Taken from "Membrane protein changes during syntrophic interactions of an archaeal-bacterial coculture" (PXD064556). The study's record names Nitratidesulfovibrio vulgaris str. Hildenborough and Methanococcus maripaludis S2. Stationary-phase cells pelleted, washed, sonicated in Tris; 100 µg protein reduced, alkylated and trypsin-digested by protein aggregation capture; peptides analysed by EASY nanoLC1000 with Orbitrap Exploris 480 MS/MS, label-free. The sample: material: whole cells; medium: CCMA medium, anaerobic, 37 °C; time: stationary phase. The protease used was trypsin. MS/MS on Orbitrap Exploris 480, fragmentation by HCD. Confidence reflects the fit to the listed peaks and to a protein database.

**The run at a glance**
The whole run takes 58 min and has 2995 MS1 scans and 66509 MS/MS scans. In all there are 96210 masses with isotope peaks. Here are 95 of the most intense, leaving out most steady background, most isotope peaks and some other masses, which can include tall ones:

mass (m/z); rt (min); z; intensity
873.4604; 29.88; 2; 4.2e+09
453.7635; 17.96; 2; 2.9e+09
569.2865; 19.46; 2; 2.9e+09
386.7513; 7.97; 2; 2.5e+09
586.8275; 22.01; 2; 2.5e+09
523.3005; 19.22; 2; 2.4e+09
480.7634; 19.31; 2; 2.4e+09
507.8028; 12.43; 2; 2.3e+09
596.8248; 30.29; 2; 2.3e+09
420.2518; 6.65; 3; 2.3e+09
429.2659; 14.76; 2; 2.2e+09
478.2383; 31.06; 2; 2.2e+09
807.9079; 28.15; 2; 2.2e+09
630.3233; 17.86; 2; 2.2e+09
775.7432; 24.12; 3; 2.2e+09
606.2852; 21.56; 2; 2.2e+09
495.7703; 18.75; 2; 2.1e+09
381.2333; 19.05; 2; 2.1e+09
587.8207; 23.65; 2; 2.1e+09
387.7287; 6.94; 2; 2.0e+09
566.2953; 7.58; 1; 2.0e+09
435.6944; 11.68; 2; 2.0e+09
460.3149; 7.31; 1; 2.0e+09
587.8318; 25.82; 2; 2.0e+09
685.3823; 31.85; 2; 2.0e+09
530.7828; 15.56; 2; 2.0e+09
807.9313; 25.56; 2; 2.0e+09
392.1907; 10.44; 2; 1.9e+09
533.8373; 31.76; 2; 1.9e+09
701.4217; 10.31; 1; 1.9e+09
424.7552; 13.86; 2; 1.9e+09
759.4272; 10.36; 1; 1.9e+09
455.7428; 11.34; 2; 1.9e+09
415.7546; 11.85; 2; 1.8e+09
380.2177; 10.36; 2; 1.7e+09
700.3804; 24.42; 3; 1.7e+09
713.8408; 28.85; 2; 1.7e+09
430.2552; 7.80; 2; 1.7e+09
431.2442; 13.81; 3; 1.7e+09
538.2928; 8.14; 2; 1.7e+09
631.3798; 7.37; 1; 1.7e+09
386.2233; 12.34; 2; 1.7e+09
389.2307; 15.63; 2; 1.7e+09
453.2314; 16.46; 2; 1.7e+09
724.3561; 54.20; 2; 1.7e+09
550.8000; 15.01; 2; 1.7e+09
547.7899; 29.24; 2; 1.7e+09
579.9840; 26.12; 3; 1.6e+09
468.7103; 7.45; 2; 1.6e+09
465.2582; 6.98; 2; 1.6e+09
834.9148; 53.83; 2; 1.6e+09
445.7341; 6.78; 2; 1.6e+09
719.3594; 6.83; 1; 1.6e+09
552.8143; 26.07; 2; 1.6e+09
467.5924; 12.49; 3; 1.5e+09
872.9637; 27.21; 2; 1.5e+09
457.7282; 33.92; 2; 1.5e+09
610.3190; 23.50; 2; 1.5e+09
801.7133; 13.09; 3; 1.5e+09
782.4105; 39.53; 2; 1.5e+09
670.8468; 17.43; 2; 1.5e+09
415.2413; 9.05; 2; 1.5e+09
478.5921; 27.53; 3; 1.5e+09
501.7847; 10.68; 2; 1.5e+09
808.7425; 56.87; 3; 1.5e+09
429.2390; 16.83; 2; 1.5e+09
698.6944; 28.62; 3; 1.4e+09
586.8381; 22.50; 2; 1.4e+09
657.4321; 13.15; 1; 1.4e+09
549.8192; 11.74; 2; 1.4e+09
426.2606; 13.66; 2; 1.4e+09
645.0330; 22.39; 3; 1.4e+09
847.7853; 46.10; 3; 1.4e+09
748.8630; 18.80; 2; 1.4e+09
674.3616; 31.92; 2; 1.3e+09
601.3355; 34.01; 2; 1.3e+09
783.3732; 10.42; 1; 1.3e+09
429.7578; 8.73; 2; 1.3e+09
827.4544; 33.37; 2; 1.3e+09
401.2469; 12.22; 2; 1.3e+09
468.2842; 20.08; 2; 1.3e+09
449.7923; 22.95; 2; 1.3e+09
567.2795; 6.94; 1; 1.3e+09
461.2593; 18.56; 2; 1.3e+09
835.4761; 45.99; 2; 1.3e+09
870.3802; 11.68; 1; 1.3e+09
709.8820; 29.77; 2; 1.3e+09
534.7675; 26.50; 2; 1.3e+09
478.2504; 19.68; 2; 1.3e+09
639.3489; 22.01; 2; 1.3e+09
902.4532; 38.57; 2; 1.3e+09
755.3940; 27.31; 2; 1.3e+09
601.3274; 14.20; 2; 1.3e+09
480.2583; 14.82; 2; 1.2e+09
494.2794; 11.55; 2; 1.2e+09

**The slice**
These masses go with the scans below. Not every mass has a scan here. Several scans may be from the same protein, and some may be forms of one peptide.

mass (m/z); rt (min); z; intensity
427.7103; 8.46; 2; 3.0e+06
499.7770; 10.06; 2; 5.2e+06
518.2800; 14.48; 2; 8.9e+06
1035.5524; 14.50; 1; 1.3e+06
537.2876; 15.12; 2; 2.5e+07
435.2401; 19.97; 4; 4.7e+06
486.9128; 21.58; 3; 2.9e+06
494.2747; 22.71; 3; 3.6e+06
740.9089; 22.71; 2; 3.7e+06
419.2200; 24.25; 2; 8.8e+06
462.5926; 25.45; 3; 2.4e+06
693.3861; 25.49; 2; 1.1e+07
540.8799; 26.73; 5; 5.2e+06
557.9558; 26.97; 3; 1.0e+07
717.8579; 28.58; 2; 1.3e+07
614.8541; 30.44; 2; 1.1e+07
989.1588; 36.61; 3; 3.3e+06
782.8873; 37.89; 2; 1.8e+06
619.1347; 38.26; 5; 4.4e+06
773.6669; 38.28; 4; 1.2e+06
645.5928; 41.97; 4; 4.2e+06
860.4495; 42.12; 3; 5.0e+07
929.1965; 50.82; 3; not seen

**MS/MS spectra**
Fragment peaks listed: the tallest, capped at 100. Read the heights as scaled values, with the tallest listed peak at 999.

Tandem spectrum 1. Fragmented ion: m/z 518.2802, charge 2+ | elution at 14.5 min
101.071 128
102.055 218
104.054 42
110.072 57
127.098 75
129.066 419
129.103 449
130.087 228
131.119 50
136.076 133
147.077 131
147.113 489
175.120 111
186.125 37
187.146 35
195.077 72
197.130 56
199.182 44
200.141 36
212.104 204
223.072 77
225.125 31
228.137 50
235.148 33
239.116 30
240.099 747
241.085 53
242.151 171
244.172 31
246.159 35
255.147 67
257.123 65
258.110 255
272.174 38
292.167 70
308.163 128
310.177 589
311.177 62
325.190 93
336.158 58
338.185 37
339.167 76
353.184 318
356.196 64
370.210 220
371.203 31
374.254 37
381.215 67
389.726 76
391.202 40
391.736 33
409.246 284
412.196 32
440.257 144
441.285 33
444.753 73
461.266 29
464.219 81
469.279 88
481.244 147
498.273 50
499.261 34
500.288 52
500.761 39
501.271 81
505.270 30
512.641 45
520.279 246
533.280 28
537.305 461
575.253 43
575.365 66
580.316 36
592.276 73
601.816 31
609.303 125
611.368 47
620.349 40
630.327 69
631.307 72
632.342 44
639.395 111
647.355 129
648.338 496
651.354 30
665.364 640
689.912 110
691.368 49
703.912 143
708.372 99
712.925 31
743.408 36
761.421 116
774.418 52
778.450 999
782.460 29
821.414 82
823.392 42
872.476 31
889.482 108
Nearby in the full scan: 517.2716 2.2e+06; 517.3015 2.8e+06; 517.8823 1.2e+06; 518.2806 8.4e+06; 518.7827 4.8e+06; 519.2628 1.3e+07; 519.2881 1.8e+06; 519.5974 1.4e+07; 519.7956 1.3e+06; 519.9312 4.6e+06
Best hit: EQLQQVYK, almost certain
Source protein: Formate dehydrogenase, alpha subunit, selenocysteine-containing (fdnG-1, Q72EJ1, Nitratidesulfovibrio vulgaris)
Ions assigned: y6 = 778.450; b2-H2O = 240.099; y5 = 665.364; y2 = 310.177; y5-NH3 = 648.338; y1 = 147.113; y4 = 537.305; y1-H2O = 129.103; b3-H2O = 353.184; y3 = 409.246; b2 = 258.110; y4-NH3 = 520.279; y1-NH3 = 130.087; internal-QLQ = 370.210; a1 = 102.055; internal-QL = 242.151; b4-H2O = 481.244; imm(Y) = 136.076; imm(Q) = 101.071; b5-H2O = 609.303; y6-NH3 = 761.421; y7-NH3 = 889.482; b6-H2O = 708.372; internal-LQQV = 469.279; y6++ = 389.726; y2-H2O = 292.167; y6-NH3++ = 381.215; internal-QQ = 257.123; internal-QQV = 356.196; b2-NH3 = 241.085; internal-QV = 228.137; internal-QLQQ = 498.273; internal-QVY = 391.202; internal-QV-CO = 200.141

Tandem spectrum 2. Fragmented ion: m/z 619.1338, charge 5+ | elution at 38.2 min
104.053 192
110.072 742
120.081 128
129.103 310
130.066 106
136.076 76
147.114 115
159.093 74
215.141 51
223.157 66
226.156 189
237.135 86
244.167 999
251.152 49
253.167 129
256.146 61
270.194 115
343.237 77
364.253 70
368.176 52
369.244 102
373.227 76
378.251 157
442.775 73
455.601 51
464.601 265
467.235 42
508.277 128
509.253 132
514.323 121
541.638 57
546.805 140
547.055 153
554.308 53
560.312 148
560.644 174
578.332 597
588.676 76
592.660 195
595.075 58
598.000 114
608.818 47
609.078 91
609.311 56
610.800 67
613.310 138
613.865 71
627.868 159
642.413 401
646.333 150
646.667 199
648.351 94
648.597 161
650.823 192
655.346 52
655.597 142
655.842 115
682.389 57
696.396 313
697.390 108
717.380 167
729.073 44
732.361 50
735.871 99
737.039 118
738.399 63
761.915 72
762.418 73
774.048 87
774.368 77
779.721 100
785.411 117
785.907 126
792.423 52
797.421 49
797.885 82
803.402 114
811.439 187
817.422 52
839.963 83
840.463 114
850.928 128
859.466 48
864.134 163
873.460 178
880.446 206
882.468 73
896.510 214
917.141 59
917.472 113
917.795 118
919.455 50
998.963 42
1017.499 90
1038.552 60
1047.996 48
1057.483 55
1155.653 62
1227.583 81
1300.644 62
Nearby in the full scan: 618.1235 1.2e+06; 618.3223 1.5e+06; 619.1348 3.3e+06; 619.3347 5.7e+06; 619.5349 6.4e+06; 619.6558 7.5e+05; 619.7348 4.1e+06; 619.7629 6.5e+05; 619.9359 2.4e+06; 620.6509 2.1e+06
Best hit: IRPFKIEGVDVHMVGLPWHYGWMVPK, almost certain
Source protein: Formate dehydrogenase, alpha subunit, selenocysteine-containing (fdnG-1, Q72EJ1, Nitratidesulfovibrio vulgaris)
Ions assigned: y2 = 244.167; imm(H) = 110.072; b10++ = 578.332; b5 = 642.413; b12++ = 696.396; y1-H2O = 129.103; b12+++ = 464.601; b16++ = 896.510; y7 = 880.446; y16+++ iso1 = 646.667; y10++ = 650.823; imm(M) = 104.053; y2-H2O = 226.156; b22+++ = 873.460; b15+++ iso1 = 560.644; y6 = 717.380; b11++ = 627.868; b6++ = 378.251; y16+++ = 646.333; b15+++ = 560.312; y15+++ = 613.310; y8++ = 509.253; b2-NH3 = 253.167; y14++ = 850.928; b13+++ = 508.277; imm(F) = 120.081; y13++ iso1 = 785.907; b4 = 514.323; y13++ = 785.411; b2 = 270.194; y1 = 147.114; b16+++ = 598.000; b15++ iso1 = 840.463; b23+++ iso1 = 917.472; b6-H2O++ = 369.244; y20+++ = 779.721; y12++ = 735.871; y8 = 1017.499; internal-VH = 237.135; b15++ = 839.963; y3 = 343.237; imm(Y) = 136.076; internal-PFK = 373.227; imm(W) = 159.093; b13++ iso1 = 762.418; b7++ = 442.775; b13++ = 761.915; y10 = 1300.644; b10 = 1155.653; b23+++ = 917.141; y21+++ = 817.422; internal-VHM = 368.176; b20+++ = 792.423; y15++ = 919.455

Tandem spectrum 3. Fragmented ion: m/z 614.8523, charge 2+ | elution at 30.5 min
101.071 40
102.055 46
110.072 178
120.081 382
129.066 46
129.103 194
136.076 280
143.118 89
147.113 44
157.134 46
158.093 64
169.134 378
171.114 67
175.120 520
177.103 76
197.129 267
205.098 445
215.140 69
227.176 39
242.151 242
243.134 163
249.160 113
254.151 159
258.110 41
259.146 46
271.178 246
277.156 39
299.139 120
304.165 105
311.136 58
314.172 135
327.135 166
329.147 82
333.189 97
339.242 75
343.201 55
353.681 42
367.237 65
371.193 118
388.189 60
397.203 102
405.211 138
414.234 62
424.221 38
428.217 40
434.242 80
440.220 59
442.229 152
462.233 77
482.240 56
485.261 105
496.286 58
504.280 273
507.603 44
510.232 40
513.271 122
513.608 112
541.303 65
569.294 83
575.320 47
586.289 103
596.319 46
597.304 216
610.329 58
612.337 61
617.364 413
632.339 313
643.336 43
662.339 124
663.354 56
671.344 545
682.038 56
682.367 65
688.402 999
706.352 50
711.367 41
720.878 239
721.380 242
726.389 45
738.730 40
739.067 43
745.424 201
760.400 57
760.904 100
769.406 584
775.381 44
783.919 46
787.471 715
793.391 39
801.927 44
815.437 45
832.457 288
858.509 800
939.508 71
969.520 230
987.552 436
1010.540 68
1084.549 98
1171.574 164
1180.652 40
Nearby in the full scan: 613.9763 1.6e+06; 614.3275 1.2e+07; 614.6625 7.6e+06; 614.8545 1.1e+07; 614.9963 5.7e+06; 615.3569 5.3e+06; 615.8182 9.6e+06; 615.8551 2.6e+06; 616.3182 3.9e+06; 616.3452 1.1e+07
Best hit: GALEAVAIVTER, almost certain
Source protein: Formate dehydrogenase, alpha subunit, selenocysteine-containing (fdnG-1, Q72EJ1, Nitratidesulfovibrio vulgaris)
Ions assigned: y6 = 688.402; y8 = 858.509; y7 = 787.471; y1 = 175.120; y9 = 987.552; y5 = 617.364; y4 = 504.280; b3 = 242.151; b5 = 442.229; y3 = 405.211; internal-ALE = 314.172; b4 = 371.193; y2 = 304.165; b6 = 541.303; y1-NH3 = 158.093; a5 = 414.234; b7 = 612.337; y3-NH3 = 388.189; a4 = 343.201; b2 = 129.066; imm(E) = 102.055; a2 = 101.071; b5-H2O = 424.221
Another precursor seems to contribute: FGVPVGLSDHSLGLEASR/3 at m/z 614.33, with b2 = 205.098; y3 = 333.189; y4 = 462.233; y5 = 575.320; y6 = 632.339; y7 = 745.424; y8 = 832.457; y9 = 969.520; y10 = 1084.549; y11 = 1171.574

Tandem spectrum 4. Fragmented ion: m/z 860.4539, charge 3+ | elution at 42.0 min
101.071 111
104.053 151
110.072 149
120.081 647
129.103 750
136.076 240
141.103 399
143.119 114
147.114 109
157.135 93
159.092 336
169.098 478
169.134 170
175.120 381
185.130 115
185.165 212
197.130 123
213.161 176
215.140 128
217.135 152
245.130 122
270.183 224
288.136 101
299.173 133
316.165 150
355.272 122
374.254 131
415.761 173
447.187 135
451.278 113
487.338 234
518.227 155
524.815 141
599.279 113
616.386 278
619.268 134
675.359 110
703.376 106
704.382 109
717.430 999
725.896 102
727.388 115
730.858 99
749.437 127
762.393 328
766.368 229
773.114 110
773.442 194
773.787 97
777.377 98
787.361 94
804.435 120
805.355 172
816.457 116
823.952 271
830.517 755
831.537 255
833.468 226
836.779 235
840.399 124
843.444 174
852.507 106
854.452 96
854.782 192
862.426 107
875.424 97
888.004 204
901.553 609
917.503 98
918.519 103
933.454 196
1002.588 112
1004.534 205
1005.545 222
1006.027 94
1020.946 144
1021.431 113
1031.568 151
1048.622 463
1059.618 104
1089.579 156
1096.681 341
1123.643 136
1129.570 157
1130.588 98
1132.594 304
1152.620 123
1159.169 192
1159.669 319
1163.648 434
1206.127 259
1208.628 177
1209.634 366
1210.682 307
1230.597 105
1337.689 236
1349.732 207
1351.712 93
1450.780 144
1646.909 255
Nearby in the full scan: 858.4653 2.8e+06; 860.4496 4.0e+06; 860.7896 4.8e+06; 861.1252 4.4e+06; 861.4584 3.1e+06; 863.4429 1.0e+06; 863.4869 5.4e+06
Best hit: APFSDTWKPVTWDFALTEIAKR, almost certain
Source protein: Formate dehydrogenase, alpha subunit, selenocysteine-containing (fdnG-1, Q72EJ1, Nitratidesulfovibrio vulgaris)
Ions assigned: y6 = 717.430; y7 = 830.517; imm(F) = 120.081; y8 = 901.553; b2 = 169.098; y9 = 1048.622; y10 = 1163.648; a2 = 141.103; y1 = 175.120; imm(W) = 159.092; y19++ = 1132.594; y5 = 616.386; y14++ = 823.952; y20++ = 1206.127; y14 = 1646.909; y21+++ = 836.779; y4 = 487.338; b13++ = 766.368; y11 = 1349.732; y15++ = 888.004; b8 = 933.454; p-NH3+++ = 854.782; y7++ = 415.761; b7 = 805.355; internal-PV-CO = 169.134; b10 = 1129.570; b5 = 518.227; internal-PF-CO = 217.135; y17++ = 1031.568; b3 = 316.165; y12 = 1450.780; y9++ = 524.815; internal-PFSD = 447.187; b6 = 619.268; y3 = 374.254; internal-LT = 215.140; internal-PV = 197.130; internal-PF = 245.130; internal-AL = 185.130; y8++ = 451.278; y11++ = 675.359; y12++ = 725.896; internal-TW = 288.136; b15++ = 875.424; p-H2O+++ = 854.452; internal-AL-CO = 157.135
Another precursor seems to contribute: VLGIQGFSTLGDALTAR/2 at m/z 859.98, with b2 = 213.161; b3 = 270.183; y7 = 703.376; y8 = 816.457; y12 = 1208.628

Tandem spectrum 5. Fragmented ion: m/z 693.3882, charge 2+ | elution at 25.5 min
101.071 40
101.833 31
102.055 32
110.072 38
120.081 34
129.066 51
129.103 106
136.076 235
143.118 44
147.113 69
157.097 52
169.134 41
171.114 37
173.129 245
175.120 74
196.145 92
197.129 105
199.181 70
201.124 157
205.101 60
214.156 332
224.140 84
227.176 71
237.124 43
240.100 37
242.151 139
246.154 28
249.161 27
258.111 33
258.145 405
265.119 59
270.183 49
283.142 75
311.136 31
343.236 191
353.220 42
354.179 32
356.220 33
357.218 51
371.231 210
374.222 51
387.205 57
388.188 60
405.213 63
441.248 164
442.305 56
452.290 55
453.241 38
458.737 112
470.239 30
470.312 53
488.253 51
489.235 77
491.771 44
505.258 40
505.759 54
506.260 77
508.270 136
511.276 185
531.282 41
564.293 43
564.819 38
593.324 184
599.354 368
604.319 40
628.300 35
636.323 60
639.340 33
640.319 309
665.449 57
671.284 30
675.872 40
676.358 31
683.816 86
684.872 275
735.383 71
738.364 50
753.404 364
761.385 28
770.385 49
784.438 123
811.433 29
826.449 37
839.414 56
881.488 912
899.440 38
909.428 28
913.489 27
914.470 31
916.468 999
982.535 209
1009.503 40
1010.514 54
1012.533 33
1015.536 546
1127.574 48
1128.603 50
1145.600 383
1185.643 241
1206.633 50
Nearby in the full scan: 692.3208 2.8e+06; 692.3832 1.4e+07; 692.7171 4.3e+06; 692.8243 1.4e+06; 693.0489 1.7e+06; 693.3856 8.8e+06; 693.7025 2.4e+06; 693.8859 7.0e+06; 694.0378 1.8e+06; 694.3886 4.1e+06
Best hit: SLGLVYIEHQAR, almost certain
Source protein: Formate dehydrogenase, alpha subunit, selenocysteine-containing (fdnG-1, Q72EJ1, Nitratidesulfovibrio vulgaris)
Ions assigned: y7 = 916.468; y8 = 1015.536; b3 = 258.145; y6 = 753.404; y5 = 640.319; p-NH3++ = 684.872; a2 = 173.129; y10 = 1185.643; imm(Y) = 136.076; b4 = 371.231; a4 = 343.236; y4 = 511.276; y10++ = 593.324; b2 = 201.124; y8++ = 508.270; y7++ = 458.737; y1 = 175.120; b5-H2O = 452.290; internal-GLV = 270.183; internal-LG-CO = 143.118; b4-H2O = 353.220; imm(Q) = 101.071; imm(H) = 110.072; y9++ = 564.819; y7-NH3 = 899.440; internal-LG = 171.114; imm(E) = 102.055; y2 = 246.154

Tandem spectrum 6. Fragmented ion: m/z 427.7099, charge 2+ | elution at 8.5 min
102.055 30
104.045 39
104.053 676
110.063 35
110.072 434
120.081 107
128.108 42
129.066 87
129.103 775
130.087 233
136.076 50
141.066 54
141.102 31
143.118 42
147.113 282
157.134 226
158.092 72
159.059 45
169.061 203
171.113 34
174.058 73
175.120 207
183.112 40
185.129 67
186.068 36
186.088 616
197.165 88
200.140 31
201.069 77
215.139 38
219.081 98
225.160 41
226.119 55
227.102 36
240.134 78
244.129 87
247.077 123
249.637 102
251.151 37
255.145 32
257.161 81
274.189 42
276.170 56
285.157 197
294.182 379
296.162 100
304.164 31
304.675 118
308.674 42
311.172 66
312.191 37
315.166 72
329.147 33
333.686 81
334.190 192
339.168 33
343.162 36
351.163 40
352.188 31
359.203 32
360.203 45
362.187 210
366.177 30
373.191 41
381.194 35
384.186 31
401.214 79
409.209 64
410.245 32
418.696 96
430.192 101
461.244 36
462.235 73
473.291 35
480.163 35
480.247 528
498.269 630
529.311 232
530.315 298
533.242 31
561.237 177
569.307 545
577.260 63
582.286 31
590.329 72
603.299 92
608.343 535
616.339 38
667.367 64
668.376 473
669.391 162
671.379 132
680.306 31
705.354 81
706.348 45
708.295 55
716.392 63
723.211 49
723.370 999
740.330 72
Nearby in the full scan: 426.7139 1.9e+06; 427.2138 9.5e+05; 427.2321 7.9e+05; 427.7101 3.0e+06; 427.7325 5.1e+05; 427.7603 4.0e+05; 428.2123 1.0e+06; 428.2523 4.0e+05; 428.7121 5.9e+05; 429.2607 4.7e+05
Best hit: MDKGEFK, almost certain
Source protein: Formate dehydrogenase, alpha subunit, selenocysteine-containing (fdnG-1, Q72EJ1, Nitratidesulfovibrio vulgaris)
Ions assigned: y6 = 723.370; y1-H2O = 129.103; imm(M) = 104.053; y5 = 608.343; y4 = 480.247; y2 = 294.182; y1 = 147.113; y1-NH3 = 130.087; y6++ = 362.187; b5 = 561.237; b2 = 247.077; y5++ = 304.675; imm(F) = 120.081; internal-DKGE = 430.192; y5-NH3++ = 296.162; a2 = 219.081; y6-H2O = 705.354; y4-H2O = 462.235; y5-H2O = 590.329; internal-KGE = 315.166; y2-H2O = 276.170; y6-NH3 = 706.348; a5 = 533.242; imm(E) = 102.055

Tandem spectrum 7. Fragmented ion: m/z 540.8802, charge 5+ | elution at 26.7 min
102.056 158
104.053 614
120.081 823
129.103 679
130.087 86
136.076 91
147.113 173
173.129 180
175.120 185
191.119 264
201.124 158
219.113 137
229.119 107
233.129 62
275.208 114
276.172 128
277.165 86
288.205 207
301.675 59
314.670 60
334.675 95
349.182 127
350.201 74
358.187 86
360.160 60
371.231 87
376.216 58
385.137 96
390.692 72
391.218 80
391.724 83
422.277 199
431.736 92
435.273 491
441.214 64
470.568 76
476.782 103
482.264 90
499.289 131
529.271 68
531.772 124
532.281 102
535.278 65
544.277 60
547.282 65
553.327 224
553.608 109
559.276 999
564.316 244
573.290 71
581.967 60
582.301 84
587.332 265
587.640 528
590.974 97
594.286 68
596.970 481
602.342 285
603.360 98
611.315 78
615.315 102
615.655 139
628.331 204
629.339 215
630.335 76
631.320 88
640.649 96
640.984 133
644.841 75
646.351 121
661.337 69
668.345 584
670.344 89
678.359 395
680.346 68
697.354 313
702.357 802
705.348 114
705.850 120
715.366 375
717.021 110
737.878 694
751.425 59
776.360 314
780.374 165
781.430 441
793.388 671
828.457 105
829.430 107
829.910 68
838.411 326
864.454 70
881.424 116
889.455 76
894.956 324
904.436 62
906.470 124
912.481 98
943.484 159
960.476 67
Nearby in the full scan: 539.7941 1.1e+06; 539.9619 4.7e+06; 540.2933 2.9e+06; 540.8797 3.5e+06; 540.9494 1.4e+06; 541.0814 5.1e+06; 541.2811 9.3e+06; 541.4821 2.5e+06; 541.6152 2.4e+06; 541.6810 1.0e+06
Best hit: YRGPKPYAETKPDGDIMLDMFKK, almost certain
Source protein: Formate dehydrogenase, alpha subunit, selenocysteine-containing (fdnG-1, Q72EJ1, Nitratidesulfovibrio vulgaris)
Ions assigned: b15+++ = 559.276; imm(F) = 120.081; y1-H2O = 129.103; imm(M) = 104.053; y5 = 668.345; b16+++ = 596.970; y6 = 781.430; b15++ = 838.411; b16++ = 894.956; b5 = 602.342; y4 = 553.327; y3 = 422.277; y1 = 147.113; imm(E) = 102.056; b17+++ iso1 = 640.984; b9++ = 531.772; b11++ = 646.351; y12++ iso1 = 705.850; y2 = 275.208; y12++ = 705.348; y7 = 912.481; internal-PDGD = 385.137; b17+++ = 640.649; y5++ = 334.675; b7++ = 431.736; imm(Y) = 136.076; y4++ = 277.165; y1-NH3 = 130.087; b10++ = 582.301; y6++ = 391.218; y12+++ = 470.568; b6++ = 350.201; b10-H2O++ = 573.290; b15-NH3++ = 829.910; b17++ = 960.476; internal-DIM = 360.160; b5++ = 301.675

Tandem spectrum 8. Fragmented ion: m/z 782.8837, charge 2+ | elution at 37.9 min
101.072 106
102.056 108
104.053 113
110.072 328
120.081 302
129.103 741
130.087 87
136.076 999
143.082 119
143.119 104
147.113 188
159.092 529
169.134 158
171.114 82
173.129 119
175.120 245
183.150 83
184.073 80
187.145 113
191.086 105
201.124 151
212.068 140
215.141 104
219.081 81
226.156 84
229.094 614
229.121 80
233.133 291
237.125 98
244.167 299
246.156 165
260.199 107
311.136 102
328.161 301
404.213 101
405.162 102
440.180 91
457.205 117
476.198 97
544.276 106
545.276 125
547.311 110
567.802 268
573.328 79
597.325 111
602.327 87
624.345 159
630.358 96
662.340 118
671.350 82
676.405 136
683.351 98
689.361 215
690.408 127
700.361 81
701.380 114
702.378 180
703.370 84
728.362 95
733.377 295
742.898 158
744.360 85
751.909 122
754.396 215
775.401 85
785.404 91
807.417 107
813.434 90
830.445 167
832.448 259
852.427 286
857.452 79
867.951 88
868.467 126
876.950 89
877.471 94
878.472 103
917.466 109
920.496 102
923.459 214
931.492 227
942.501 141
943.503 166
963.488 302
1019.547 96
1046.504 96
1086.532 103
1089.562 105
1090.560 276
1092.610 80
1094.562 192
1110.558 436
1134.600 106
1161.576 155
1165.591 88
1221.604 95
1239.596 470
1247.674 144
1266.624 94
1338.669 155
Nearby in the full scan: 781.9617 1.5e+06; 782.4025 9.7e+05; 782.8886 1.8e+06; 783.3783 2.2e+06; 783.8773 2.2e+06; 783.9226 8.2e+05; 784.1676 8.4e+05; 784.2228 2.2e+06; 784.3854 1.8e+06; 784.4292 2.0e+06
Best hit: SMWAFELDANGVPK, highly likely
Source protein: Formate dehydrogenase, alpha subunit, selenocysteine-containing (fdnG-1, Q72EJ1, Nitratidesulfovibrio vulgaris)
Ions assigned: y1-H2O = 129.103; imm(W) = 159.092; imm(F) = 120.081; y2 = 244.167; y1 = 147.113; y9 iso1 = 943.503; y9 = 942.501; imm(M) = 104.053; imm(E) = 102.056; a2 = 191.086; y10 = 1089.562; b3 = 405.162; b4 = 476.198; y1-NH3 = 130.087; y2-H2O = 226.156; b2 = 219.081; y7 = 700.361

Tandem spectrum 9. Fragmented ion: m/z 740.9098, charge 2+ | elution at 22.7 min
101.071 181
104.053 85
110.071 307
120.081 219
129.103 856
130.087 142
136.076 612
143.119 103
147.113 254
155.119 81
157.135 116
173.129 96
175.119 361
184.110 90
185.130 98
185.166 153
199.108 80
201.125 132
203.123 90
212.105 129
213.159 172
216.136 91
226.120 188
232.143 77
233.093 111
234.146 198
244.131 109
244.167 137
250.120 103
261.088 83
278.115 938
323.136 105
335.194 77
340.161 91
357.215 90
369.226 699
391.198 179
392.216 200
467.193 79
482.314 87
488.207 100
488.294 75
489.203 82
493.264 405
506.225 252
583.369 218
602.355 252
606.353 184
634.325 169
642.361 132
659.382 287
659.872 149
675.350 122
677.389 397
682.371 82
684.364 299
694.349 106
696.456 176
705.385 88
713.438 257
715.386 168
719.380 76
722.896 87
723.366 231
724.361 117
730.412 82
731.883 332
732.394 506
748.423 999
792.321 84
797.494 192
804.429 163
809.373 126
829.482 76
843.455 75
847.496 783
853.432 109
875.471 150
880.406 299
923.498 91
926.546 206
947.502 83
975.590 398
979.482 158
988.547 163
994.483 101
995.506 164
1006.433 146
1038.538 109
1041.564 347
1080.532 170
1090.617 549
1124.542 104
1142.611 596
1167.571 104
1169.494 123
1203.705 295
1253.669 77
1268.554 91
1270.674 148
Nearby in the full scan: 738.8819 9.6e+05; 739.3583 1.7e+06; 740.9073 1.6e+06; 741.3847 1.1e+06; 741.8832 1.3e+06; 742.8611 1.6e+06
Best hit: YNLDKVAAITGTSK, almost certain
Source protein: Formate dehydrogenase, alpha subunit, selenocysteine-containing (fdnG-1, Q72EJ1, Nitratidesulfovibrio vulgaris)
Ions assigned: y8 = 748.423; b2 = 278.115; y1-H2O = 129.103; y9 = 847.496; imm(Y) = 136.076; y11 = 1090.617; p-NH3++ = 732.394; y5 = 493.264; y10 = 975.590; y7 = 677.389; y12 = 1203.705; y13++ = 659.382; y1 = 147.113; b4 = 506.225; y12++ = 602.355; y4 = 392.216; y2 = 234.146; y6 = 606.353; b3 = 391.198; b5 = 634.325; b6-H2O = 715.386; b7 = 804.429; b9 = 988.547; b8 = 875.471; y1-NH3 = 130.087; internal-AI-CO = 157.135; internal-DK = 244.131; a2 = 250.120; internal-AI = 185.130; y2-H2O = 216.136; internal-LDK = 357.215; b2-NH3 = 261.088; y8-H2O = 730.412; b4-NH3 = 489.203; y3 = 335.194; y9-H2O = 829.482; y10++ = 488.294

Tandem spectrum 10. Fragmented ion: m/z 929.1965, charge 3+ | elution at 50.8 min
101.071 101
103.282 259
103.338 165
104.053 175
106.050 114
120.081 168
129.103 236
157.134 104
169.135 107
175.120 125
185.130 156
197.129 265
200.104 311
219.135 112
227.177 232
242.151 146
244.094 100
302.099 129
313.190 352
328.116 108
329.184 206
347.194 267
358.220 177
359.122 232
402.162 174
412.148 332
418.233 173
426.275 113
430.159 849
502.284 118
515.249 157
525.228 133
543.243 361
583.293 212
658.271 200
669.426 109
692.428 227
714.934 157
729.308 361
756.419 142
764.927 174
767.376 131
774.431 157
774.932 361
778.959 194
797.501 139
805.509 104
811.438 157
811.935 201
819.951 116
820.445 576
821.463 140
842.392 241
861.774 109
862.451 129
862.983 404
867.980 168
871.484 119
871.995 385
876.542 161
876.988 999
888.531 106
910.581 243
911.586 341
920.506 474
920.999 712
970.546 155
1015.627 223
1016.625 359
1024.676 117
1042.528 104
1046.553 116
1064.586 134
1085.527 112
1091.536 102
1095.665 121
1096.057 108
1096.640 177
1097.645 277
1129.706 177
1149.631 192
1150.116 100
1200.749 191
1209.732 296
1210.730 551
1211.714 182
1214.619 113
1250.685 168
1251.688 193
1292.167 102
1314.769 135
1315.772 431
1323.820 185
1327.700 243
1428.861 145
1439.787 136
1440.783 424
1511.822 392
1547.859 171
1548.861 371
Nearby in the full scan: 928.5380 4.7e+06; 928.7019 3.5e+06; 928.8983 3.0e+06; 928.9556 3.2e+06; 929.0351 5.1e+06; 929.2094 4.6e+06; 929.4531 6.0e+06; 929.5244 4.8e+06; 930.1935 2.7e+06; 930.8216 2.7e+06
Best hit: no reliable match

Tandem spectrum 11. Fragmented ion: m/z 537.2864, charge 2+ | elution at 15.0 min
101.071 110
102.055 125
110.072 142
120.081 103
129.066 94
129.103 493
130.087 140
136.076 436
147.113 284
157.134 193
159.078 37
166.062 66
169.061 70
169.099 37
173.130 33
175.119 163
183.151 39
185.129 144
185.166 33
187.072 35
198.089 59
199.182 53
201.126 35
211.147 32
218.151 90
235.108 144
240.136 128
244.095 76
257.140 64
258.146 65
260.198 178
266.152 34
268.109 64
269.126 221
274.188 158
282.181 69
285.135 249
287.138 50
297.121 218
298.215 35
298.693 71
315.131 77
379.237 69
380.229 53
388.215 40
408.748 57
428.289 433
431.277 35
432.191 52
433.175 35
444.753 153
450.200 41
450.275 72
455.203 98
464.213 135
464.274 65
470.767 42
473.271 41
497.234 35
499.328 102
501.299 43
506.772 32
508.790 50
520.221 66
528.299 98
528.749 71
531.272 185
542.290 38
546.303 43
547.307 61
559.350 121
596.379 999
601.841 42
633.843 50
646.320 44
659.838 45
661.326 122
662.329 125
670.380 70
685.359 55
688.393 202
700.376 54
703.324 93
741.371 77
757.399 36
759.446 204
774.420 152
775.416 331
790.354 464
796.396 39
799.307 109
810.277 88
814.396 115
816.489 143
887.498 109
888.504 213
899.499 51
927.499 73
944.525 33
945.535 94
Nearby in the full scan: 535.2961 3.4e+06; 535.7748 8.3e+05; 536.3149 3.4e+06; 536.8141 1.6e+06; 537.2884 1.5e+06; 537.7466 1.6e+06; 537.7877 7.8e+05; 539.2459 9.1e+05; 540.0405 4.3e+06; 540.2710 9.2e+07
Best hit: EGGAYPAPIAK, almost certain
Source protein: Formate dehydrogenase, alpha subunit, selenocysteine-containing (fdnG-1, Q72EJ1, Nitratidesulfovibrio vulgaris)
Ions assigned: y6 = 596.379; y1-H2O = 129.103; imm(Y) = 136.076; y4 = 428.289; y1 = 147.113; b4-H2O = 297.121; y7 = 759.446; y1-NH3 = 130.087; a1 = 102.055; y9 = 887.498; y5 = 499.328; y2 = 218.151; b4 = 315.131; b3 = 244.095; y10-NH3 = 927.499; internal-PAPIA = 450.275; y6++ = 298.693; b2-H2O = 169.061; internal-API = 282.181; internal-PAPI = 379.237; y7++ = 380.229; a4 = 287.138; a2 = 159.078; y2-NH3 = 201.126; b2 = 187.072; internal-PAP = 266.152; y10 = 944.525
Another precursor seems to contribute: ALILDDRGAK/2 at m/z 536.31, with b2 = 185.129; b3 = 298.215; y4 = 431.277; y5 = 546.303; y6 = 661.326; y7 = 774.420

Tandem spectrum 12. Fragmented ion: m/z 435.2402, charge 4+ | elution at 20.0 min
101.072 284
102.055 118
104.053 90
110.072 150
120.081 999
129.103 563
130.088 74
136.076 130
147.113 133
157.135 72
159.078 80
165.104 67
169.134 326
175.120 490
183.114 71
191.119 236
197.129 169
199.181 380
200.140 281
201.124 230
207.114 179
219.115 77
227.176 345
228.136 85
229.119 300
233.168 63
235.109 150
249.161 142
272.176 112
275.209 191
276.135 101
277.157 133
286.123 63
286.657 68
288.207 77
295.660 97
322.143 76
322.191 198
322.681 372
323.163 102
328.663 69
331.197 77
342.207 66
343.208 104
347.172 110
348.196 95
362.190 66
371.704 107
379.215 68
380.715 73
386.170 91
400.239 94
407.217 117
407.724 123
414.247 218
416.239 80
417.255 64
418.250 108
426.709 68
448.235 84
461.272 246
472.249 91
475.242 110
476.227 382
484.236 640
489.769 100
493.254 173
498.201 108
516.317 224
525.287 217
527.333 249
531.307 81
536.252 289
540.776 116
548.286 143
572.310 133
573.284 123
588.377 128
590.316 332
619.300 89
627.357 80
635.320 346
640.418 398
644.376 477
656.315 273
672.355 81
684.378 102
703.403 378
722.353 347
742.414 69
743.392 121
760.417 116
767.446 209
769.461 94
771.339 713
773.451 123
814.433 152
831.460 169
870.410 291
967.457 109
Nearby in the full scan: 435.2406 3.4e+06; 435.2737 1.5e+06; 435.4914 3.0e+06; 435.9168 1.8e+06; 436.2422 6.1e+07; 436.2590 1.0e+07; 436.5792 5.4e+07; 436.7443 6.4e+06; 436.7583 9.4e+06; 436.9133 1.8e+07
Best hit: QLHNPVAFQIEGEKK, almost certain
Source protein: Formate dehydrogenase, alpha subunit, selenocysteine-containing (fdnG-1, Q72EJ1, Nitratidesulfovibrio vulgaris)
Ions assigned: imm(F) = 120.081; y1-H2O = 129.103; b4-NH3 = 476.227; y6 = 703.403; b5 = 590.316; a1 = 101.072; y4 = 461.272; y9++ = 525.287; y2 = 275.209; b4 = 493.254; y7 = 831.460; y7-NH3 = 814.433; imm(H) = 110.072; y1 = 147.113; y5-H2O = 572.310; y7-NH3++ = 407.724; b5-NH3 = 573.284; b7-NH3 = 743.392; imm(E) = 102.055; b7 = 760.417; internal-AFQ = 347.172; b4-H2O = 475.242; b7-H2O++ = 371.704; y8++ = 489.769; b5++ = 295.660; internal-HNPV = 448.235; b6-NH3 = 672.355; y7++ = 416.239; y1-NH3 = 130.088; b7++ = 380.715; b7-H2O = 742.414; y5-H2O++ = 286.657; b3 = 379.215; b3-NH3 = 362.190

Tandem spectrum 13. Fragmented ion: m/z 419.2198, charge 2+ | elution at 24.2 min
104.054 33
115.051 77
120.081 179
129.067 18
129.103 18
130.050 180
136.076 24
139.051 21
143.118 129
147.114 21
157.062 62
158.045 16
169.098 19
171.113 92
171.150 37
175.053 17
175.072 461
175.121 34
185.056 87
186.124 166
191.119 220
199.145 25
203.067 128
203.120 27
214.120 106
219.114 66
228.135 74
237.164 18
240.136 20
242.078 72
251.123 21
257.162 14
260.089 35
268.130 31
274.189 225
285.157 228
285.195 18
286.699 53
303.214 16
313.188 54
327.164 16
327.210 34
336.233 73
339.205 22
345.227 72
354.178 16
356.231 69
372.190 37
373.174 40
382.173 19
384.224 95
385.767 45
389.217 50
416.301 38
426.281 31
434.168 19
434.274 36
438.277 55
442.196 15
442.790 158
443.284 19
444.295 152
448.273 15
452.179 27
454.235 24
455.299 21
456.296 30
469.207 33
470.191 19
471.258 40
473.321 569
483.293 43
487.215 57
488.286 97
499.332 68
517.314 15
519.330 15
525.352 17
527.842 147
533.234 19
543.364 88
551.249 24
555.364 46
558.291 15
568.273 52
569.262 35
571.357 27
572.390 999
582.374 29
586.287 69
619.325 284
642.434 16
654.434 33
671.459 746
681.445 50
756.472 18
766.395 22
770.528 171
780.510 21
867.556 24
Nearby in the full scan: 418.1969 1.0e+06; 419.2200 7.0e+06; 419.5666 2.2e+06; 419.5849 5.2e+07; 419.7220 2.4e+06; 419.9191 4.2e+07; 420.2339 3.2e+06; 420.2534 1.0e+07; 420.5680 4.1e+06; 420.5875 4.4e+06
Best hit: AFMVDVR, almost certain
Source protein: Formate dehydrogenase, alpha subunit, selenocysteine-containing (fdnG-1, Q72EJ1, Nitratidesulfovibrio vulgaris)
Ions assigned: y5 = 619.325; y2 = 274.189; a2 = 191.119; imm(F) = 120.081; y4 = 488.286; b2 = 219.114; y3 = 389.217; y4-NH3 = 471.258; y3-NH3 = 372.190; y1 = 175.121; imm(M) = 104.054; y6 = 766.395; y2-NH3 = 257.162
Another precursor seems to contribute: DSGLNVVVGLRK/3 at m/z 419.58, with y1 = 147.114; b2 = 203.067; b3 = 260.089; y2 = 303.214; b4 = 373.174; y3 = 416.301; y4 = 473.321; b5 = 487.215; y5 = 572.390; b6 = 586.287; y6 = 671.459; y7 = 770.528

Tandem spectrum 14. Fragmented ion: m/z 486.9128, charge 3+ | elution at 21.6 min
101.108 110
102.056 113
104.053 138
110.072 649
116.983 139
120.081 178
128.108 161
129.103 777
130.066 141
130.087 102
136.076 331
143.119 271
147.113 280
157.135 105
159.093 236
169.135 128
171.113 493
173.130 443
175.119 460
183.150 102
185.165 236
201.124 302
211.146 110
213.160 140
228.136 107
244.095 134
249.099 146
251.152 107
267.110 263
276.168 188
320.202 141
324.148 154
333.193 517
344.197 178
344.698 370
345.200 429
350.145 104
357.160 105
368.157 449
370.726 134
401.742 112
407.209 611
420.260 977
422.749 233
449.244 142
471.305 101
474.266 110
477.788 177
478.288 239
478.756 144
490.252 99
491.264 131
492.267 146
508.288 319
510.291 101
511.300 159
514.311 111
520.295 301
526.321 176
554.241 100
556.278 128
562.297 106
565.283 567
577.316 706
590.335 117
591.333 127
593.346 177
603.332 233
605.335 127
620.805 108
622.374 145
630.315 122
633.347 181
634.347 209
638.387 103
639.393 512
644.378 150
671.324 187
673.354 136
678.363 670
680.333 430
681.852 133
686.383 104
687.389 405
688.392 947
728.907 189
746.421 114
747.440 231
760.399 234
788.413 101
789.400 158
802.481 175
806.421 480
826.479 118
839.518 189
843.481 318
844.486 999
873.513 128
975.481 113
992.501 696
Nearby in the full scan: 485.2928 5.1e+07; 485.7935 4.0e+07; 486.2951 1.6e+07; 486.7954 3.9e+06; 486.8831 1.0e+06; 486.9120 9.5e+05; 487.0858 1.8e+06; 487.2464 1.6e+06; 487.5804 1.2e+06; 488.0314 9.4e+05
Best hit: VTEHWQTGLMTR, almost certain
Source protein: Formate dehydrogenase, alpha subunit, selenocysteine-containing (fdnG-1, Q72EJ1, Nitratidesulfovibrio vulgaris)
Ions assigned: y5 = 577.316; y8 = 992.501; y6 = 678.363; imm(H) = 110.072; y3 = 407.209; y9++ = 565.283; y7 = 806.421; y1 = 175.119; internal-TEH = 368.157; a2 = 173.130; y11++ = 680.333; b2 = 201.124; y4 = 520.295; imm(W) = 159.093; y2 = 276.168; y11-H2O++ = 671.324; y7-NH3 = 789.400; imm(M) = 104.053; y9-H2O++ = 556.278; y8-NH3 = 975.481; imm(E) = 102.056; y10-H2O++ = 620.805; internal-TEH-H2O = 350.145; y7-H2O = 788.413; internal-TEHW = 554.241

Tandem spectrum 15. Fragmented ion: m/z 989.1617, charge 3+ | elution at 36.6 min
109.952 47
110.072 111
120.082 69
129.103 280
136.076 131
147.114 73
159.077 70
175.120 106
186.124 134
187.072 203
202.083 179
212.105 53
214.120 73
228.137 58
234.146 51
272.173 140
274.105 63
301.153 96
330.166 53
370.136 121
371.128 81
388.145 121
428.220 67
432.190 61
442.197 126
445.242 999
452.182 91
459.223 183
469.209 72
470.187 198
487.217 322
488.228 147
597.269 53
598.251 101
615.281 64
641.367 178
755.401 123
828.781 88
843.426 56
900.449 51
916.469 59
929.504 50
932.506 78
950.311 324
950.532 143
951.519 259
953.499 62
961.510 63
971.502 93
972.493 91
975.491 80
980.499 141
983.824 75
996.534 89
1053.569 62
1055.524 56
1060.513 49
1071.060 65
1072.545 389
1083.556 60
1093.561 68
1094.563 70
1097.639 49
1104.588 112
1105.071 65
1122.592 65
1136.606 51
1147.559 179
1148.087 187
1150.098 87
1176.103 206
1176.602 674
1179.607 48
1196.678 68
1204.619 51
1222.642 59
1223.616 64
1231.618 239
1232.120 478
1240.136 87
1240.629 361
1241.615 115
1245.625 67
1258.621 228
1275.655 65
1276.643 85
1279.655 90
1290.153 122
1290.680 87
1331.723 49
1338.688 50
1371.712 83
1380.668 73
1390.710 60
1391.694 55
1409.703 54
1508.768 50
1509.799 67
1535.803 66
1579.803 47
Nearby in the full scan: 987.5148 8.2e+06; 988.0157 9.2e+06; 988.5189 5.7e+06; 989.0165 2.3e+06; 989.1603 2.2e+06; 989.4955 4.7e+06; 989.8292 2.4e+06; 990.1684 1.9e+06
Best hit: GESNVQGSTDQGLLAHIWPGYNPVPNSK, almost certain
Source protein: Formate dehydrogenase, alpha subunit, selenocysteine-containing (fdnG-1, Q72EJ1, Nitratidesulfovibrio vulgaris)
Ions assigned: y4 = 445.242; y23-NH3++ iso1 = 1232.120; y10 = 1072.545; y11-H2O = 1240.629; b5 = 487.217; y1-H2O = 129.103; y23-NH3++ = 1231.618; y11 = 1258.621; y22++ = 1176.103; b2 = 187.072; b5-NH3 = 470.187; a5 = 459.223; internal-SN = 202.083; y6 = 641.367; imm(Y) = 136.076; y7 = 755.401; b4 = 388.145; b4-H2O = 370.136; y11-NH3 = 1241.615; imm(H) = 110.072; b6-NH3 = 598.251; internal-SNV = 301.153; y23++ = 1240.136; y12 = 1371.712; y9 = 975.491; y4-H2O++ = 214.120; y1 = 147.114; b5-H2O = 469.209; a2 = 159.077; y4-NH3 = 428.220; b6 = 615.281; b3 = 274.105; internal-PGYN = 432.190; internal-VQ = 228.137; y10-NH3 = 1055.524; internal-NP = 212.105; b6-H2O = 597.269; y2 = 234.146; y8-H2O = 900.449; y13 = 1508.768; y14 = 1579.803

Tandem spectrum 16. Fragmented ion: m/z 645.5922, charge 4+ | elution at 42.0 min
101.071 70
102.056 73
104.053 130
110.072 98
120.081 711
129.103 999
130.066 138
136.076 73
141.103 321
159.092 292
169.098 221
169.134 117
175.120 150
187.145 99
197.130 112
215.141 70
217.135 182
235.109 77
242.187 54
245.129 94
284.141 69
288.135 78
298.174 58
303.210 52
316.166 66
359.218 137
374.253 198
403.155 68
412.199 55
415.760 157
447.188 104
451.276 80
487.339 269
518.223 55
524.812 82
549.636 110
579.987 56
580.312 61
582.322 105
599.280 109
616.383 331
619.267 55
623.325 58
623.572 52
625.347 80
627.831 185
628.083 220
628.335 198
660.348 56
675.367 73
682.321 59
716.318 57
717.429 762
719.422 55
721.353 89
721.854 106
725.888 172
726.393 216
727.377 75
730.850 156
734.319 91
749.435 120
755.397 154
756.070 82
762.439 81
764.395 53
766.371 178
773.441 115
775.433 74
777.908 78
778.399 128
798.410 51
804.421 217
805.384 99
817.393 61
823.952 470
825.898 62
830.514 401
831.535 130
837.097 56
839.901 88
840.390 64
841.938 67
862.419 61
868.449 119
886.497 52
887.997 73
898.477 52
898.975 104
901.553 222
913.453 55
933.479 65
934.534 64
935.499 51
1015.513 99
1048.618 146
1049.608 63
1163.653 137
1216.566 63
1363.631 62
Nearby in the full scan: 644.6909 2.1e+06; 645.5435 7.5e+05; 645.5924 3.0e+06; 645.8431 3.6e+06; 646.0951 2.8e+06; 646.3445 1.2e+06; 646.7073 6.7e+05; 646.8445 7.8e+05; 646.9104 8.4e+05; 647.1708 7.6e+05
Same neutral mass as scan 4, in a different charge state and at about the same time. The peaks in common include that scan's y8++, y9, y9++, y10, y11++, y12++, y14++ and y15++.
Best hit: APFSDTWKPVTWDFALTEIAKR, almost certain
Source protein: Formate dehydrogenase, alpha subunit, selenocysteine-containing (fdnG-1, Q72EJ1, Nitratidesulfovibrio vulgaris)
Ions assigned: y6 = 717.429; imm(F) = 120.081; y14++ = 823.952; y7 = 830.514; y5 = 616.383; a2 = 141.103; imm(W) = 159.092; y4 = 487.339; y8 = 901.553; b2 = 169.098; y21++++ iso1 = 628.083; y20+++ = 804.421; y18+++ = 726.393; y3 = 374.253; y21++++ iso2 = 628.335; y21++++ = 627.831; internal-PF-CO = 217.135; b13++ = 766.371; y12++ = 725.888; y7++ = 415.760; y19+++ = 755.397; y1 = 175.120; y9 = 1048.618; y6++ = 359.218; y10 = 1163.653; internal-PV-CO = 169.134; internal-PV = 197.130; y14+++ = 549.636; y10++ = 582.322; internal-PFSD = 447.188; internal-LT-CO = 187.145; internal-PF = 245.129; internal-PFSDTW = 734.319; b14++ = 839.901; y9++ = 524.812; y8++ = 451.276; internal-TW = 288.135; internal-FS = 235.109; y13++ = 775.433; y11++ = 675.367; imm(E) = 102.056; y15++ = 887.997; internal-LT = 215.141; b3 = 316.166; b6 = 619.267; b5 = 518.223; y2 = 303.210

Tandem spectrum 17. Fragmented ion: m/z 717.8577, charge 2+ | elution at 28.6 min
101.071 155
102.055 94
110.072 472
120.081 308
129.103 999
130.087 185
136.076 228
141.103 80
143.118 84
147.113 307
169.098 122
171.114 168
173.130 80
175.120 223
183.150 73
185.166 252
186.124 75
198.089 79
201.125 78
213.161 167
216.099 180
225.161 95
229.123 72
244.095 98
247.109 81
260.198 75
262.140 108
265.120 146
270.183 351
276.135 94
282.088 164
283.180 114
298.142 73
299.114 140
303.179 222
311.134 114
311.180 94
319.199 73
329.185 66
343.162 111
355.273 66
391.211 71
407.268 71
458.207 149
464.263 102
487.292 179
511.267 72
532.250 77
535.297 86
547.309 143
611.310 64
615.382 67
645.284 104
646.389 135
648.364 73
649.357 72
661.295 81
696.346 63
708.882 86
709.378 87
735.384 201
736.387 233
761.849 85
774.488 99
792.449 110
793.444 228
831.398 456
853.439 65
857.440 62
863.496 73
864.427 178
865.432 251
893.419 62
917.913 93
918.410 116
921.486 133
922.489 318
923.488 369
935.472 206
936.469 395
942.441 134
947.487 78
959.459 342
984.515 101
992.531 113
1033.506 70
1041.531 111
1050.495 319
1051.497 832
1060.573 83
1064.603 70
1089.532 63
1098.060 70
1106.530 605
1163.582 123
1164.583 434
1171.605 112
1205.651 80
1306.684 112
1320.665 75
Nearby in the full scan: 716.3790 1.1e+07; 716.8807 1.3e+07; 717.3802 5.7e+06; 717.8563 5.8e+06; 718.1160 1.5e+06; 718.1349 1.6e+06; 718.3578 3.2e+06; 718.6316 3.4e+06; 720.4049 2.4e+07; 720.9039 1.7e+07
Best hit: GASIFQLGENDQR, almost certain
Source protein: Formate dehydrogenase, alpha subunit, selenocysteine-containing (fdnG-1, Q72EJ1, Nitratidesulfovibrio vulgaris)
Ions assigned: y9 = 1106.530; y7 = 831.398; y8 = 959.459; imm(F) = 120.081; y1 = 175.120; y2 = 303.179; b3 = 216.099; a2 = 101.071; y8-NH3 = 942.441; imm(E) = 102.055; y5 = 661.295; b3-H2O = 198.089; y4 = 532.250; b4 = 329.185

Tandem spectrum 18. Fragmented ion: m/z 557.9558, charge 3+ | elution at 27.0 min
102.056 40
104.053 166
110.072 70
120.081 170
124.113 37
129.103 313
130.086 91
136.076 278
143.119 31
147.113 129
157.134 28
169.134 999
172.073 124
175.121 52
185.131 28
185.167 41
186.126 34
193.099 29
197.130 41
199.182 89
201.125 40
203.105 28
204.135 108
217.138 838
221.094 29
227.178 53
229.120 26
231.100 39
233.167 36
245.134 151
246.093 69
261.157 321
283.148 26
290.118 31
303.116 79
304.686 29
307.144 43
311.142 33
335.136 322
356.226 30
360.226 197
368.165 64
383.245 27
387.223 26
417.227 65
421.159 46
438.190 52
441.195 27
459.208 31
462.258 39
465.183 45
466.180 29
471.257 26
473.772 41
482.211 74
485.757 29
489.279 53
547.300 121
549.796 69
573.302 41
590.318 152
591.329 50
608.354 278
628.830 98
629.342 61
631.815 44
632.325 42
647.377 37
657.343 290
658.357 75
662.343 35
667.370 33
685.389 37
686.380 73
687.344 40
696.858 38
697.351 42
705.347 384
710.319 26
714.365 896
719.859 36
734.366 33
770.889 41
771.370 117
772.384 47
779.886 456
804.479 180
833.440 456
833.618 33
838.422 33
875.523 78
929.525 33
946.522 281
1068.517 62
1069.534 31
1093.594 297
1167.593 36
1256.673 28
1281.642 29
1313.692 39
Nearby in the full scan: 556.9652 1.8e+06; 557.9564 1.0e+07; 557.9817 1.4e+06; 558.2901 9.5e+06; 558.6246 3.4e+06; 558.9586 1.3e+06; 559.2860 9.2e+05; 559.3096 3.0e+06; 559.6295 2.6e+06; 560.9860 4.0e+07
Best hit: LMNGYFLKDTEVGGK, almost certain
Source protein: Formate dehydrogenase, alpha subunit, selenocysteine-containing (fdnG-1, Q72EJ1, Nitratidesulfovibrio vulgaris)
Ions assigned: y13++ = 714.365; a2 = 217.138; y8 = 833.440; y14++ = 779.886; y7 = 705.347; internal-NGY = 335.136; y3 = 261.157; y1-H2O = 129.103; y10 = 1093.594; y12++ = 657.343; y9 = 946.522; imm(Y) = 136.076; y4 = 360.226; imm(F) = 120.081; imm(M) = 104.053; y6 = 590.318; b2 = 245.134; y1 = 147.113; internal-NG = 172.073; y10++ = 547.300; y14-NH3++ = 771.370; y2 = 204.135; y11++ = 628.830; y1-NH3 = 130.086; internal-MNG = 303.116; internal-MN = 246.093; y8++ = 417.227; internal-GYF = 368.165; b12-H2O++ = 697.351; y14-H2O++ = 770.889; y9++ = 473.772; imm(E) = 102.056; internal-EV-CO = 201.125; y12 = 1313.692; internal-TE = 231.100; y2-H2O = 186.126; internal-YF = 311.142; internal-GY-CO = 193.099; internal-GY = 221.094; internal-MNGY = 466.180; internal-TE-CO = 203.105; y11 = 1256.673; internal-YF-CO = 283.148; y5-H2O = 471.257; internal-EV = 229.120

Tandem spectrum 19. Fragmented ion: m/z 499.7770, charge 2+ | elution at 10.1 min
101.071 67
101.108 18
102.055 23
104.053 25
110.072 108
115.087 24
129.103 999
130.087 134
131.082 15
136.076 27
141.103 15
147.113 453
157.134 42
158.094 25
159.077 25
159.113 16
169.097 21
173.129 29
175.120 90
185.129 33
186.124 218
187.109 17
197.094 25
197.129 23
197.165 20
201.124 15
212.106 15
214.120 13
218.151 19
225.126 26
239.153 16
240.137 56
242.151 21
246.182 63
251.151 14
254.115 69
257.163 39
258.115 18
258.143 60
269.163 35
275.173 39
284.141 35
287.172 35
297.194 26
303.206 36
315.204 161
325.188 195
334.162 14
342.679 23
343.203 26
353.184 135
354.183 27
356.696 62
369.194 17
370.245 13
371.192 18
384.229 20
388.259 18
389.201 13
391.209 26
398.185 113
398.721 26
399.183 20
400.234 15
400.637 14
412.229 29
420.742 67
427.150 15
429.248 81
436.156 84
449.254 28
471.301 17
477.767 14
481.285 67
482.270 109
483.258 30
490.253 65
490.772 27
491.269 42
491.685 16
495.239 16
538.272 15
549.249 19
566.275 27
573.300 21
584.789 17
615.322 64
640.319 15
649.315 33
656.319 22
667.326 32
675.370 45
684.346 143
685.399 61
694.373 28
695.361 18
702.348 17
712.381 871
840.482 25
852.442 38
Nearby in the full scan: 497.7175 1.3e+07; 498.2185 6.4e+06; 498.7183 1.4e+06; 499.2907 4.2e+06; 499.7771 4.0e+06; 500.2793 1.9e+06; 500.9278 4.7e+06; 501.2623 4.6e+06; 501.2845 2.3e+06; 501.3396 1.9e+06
Best hit: TGKPWNPAK, almost certain
Source protein: Formate dehydrogenase, alpha subunit, selenocysteine-containing (fdnG-1, Q72EJ1, Nitratidesulfovibrio vulgaris)
Ions assigned: y1-H2O = 129.103; y6 = 712.381; y1 = 147.113; y3 = 315.204; b6 = 684.346; y1-NH3 = 130.087; internal-PWN = 398.185; y4 = 429.248; y7++ = 420.742; y5 = 615.322; y6++ = 356.696; p-NH3++ = 491.269; b8 = 852.442; b3-H2O = 269.163; b3 = 287.172; b6-NH3 = 667.326; y7-NH3++ = 412.229; y8++ = 449.254; internal-PWNPA = 566.275; p-H2O++ = 490.772; b7++ = 391.209; y3-H2O = 297.194; b2 = 159.077; y7 = 840.482; b6++ = 342.679; b4 = 384.229; y2 = 218.151; y6-NH3 = 695.361; imm(K) = 101.108; internal-PWNP = 495.239; a2 = 131.082; y2-NH3 = 201.124; b6-NH3++ = 334.162

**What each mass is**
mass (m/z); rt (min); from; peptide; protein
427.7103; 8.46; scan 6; MDKGEFK; fdnG-1
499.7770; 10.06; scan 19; TGKPWNPAK; fdnG-1
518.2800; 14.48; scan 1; EQLQQVYK; fdnG-1
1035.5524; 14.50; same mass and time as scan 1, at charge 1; EQLQQVYK; fdnG-1
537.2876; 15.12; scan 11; EGGAYPAPIAK; fdnG-1
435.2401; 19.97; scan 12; QLHNPVAFQIEGEKK; fdnG-1
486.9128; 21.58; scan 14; VTEHWQTGLMTR; fdnG-1
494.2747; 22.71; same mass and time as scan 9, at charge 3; YNLDKVAAITGTSK; fdnG-1
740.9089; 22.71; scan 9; YNLDKVAAITGTSK; fdnG-1
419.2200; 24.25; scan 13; AFMVDVR; fdnG-1
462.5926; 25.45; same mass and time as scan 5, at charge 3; SLGLVYIEHQAR; fdnG-1
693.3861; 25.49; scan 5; SLGLVYIEHQAR; fdnG-1
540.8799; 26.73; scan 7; YRGPKPYAETKPDGDIMLDMFKK; fdnG-1
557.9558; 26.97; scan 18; LMNGYFLKDTEVGGK; fdnG-1
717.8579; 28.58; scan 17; GASIFQLGENDQR; fdnG-1
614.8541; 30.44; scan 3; GALEAVAIVTER; fdnG-1
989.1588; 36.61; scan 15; GESNVQGSTDQGLLAHIWPGYNPVPNSK; fdnG-1
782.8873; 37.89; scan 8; SMWAFELDANGVPK; fdnG-1
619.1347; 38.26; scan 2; IRPFKIEGVDVHMVGLPWHYGWMVPK; fdnG-1
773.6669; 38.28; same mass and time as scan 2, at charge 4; IRPFKIEGVDVHMVGLPWHYGWMVPK; fdnG-1
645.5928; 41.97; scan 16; APFSDTWKPVTWDFALTEIAKR; fdnG-1
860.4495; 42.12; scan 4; APFSDTWKPVTWDFALTEIAKR; fdnG-1
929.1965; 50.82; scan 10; unassigned; -

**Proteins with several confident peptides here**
- Scans 1, 2, 3, 4, 5, 6, 7, 8, 9, 11, 12, 13, 14, 15, 16, 17, 18 and 19: 17 peptides of Formate dehydrogenase, alpha subunit, selenocysteine-containing (fdnG-1, Q72EJ1, Nitratidesulfovibrio vulgaris). These scans cover residues 91-103, 111-132, 179-190, 331-344, 366-387, 442-469, 540-546, 629-651, 659-669, 689-703, 781-789, 855-869, 885-896, 935-972 and 997-1003 of its 1005 residues.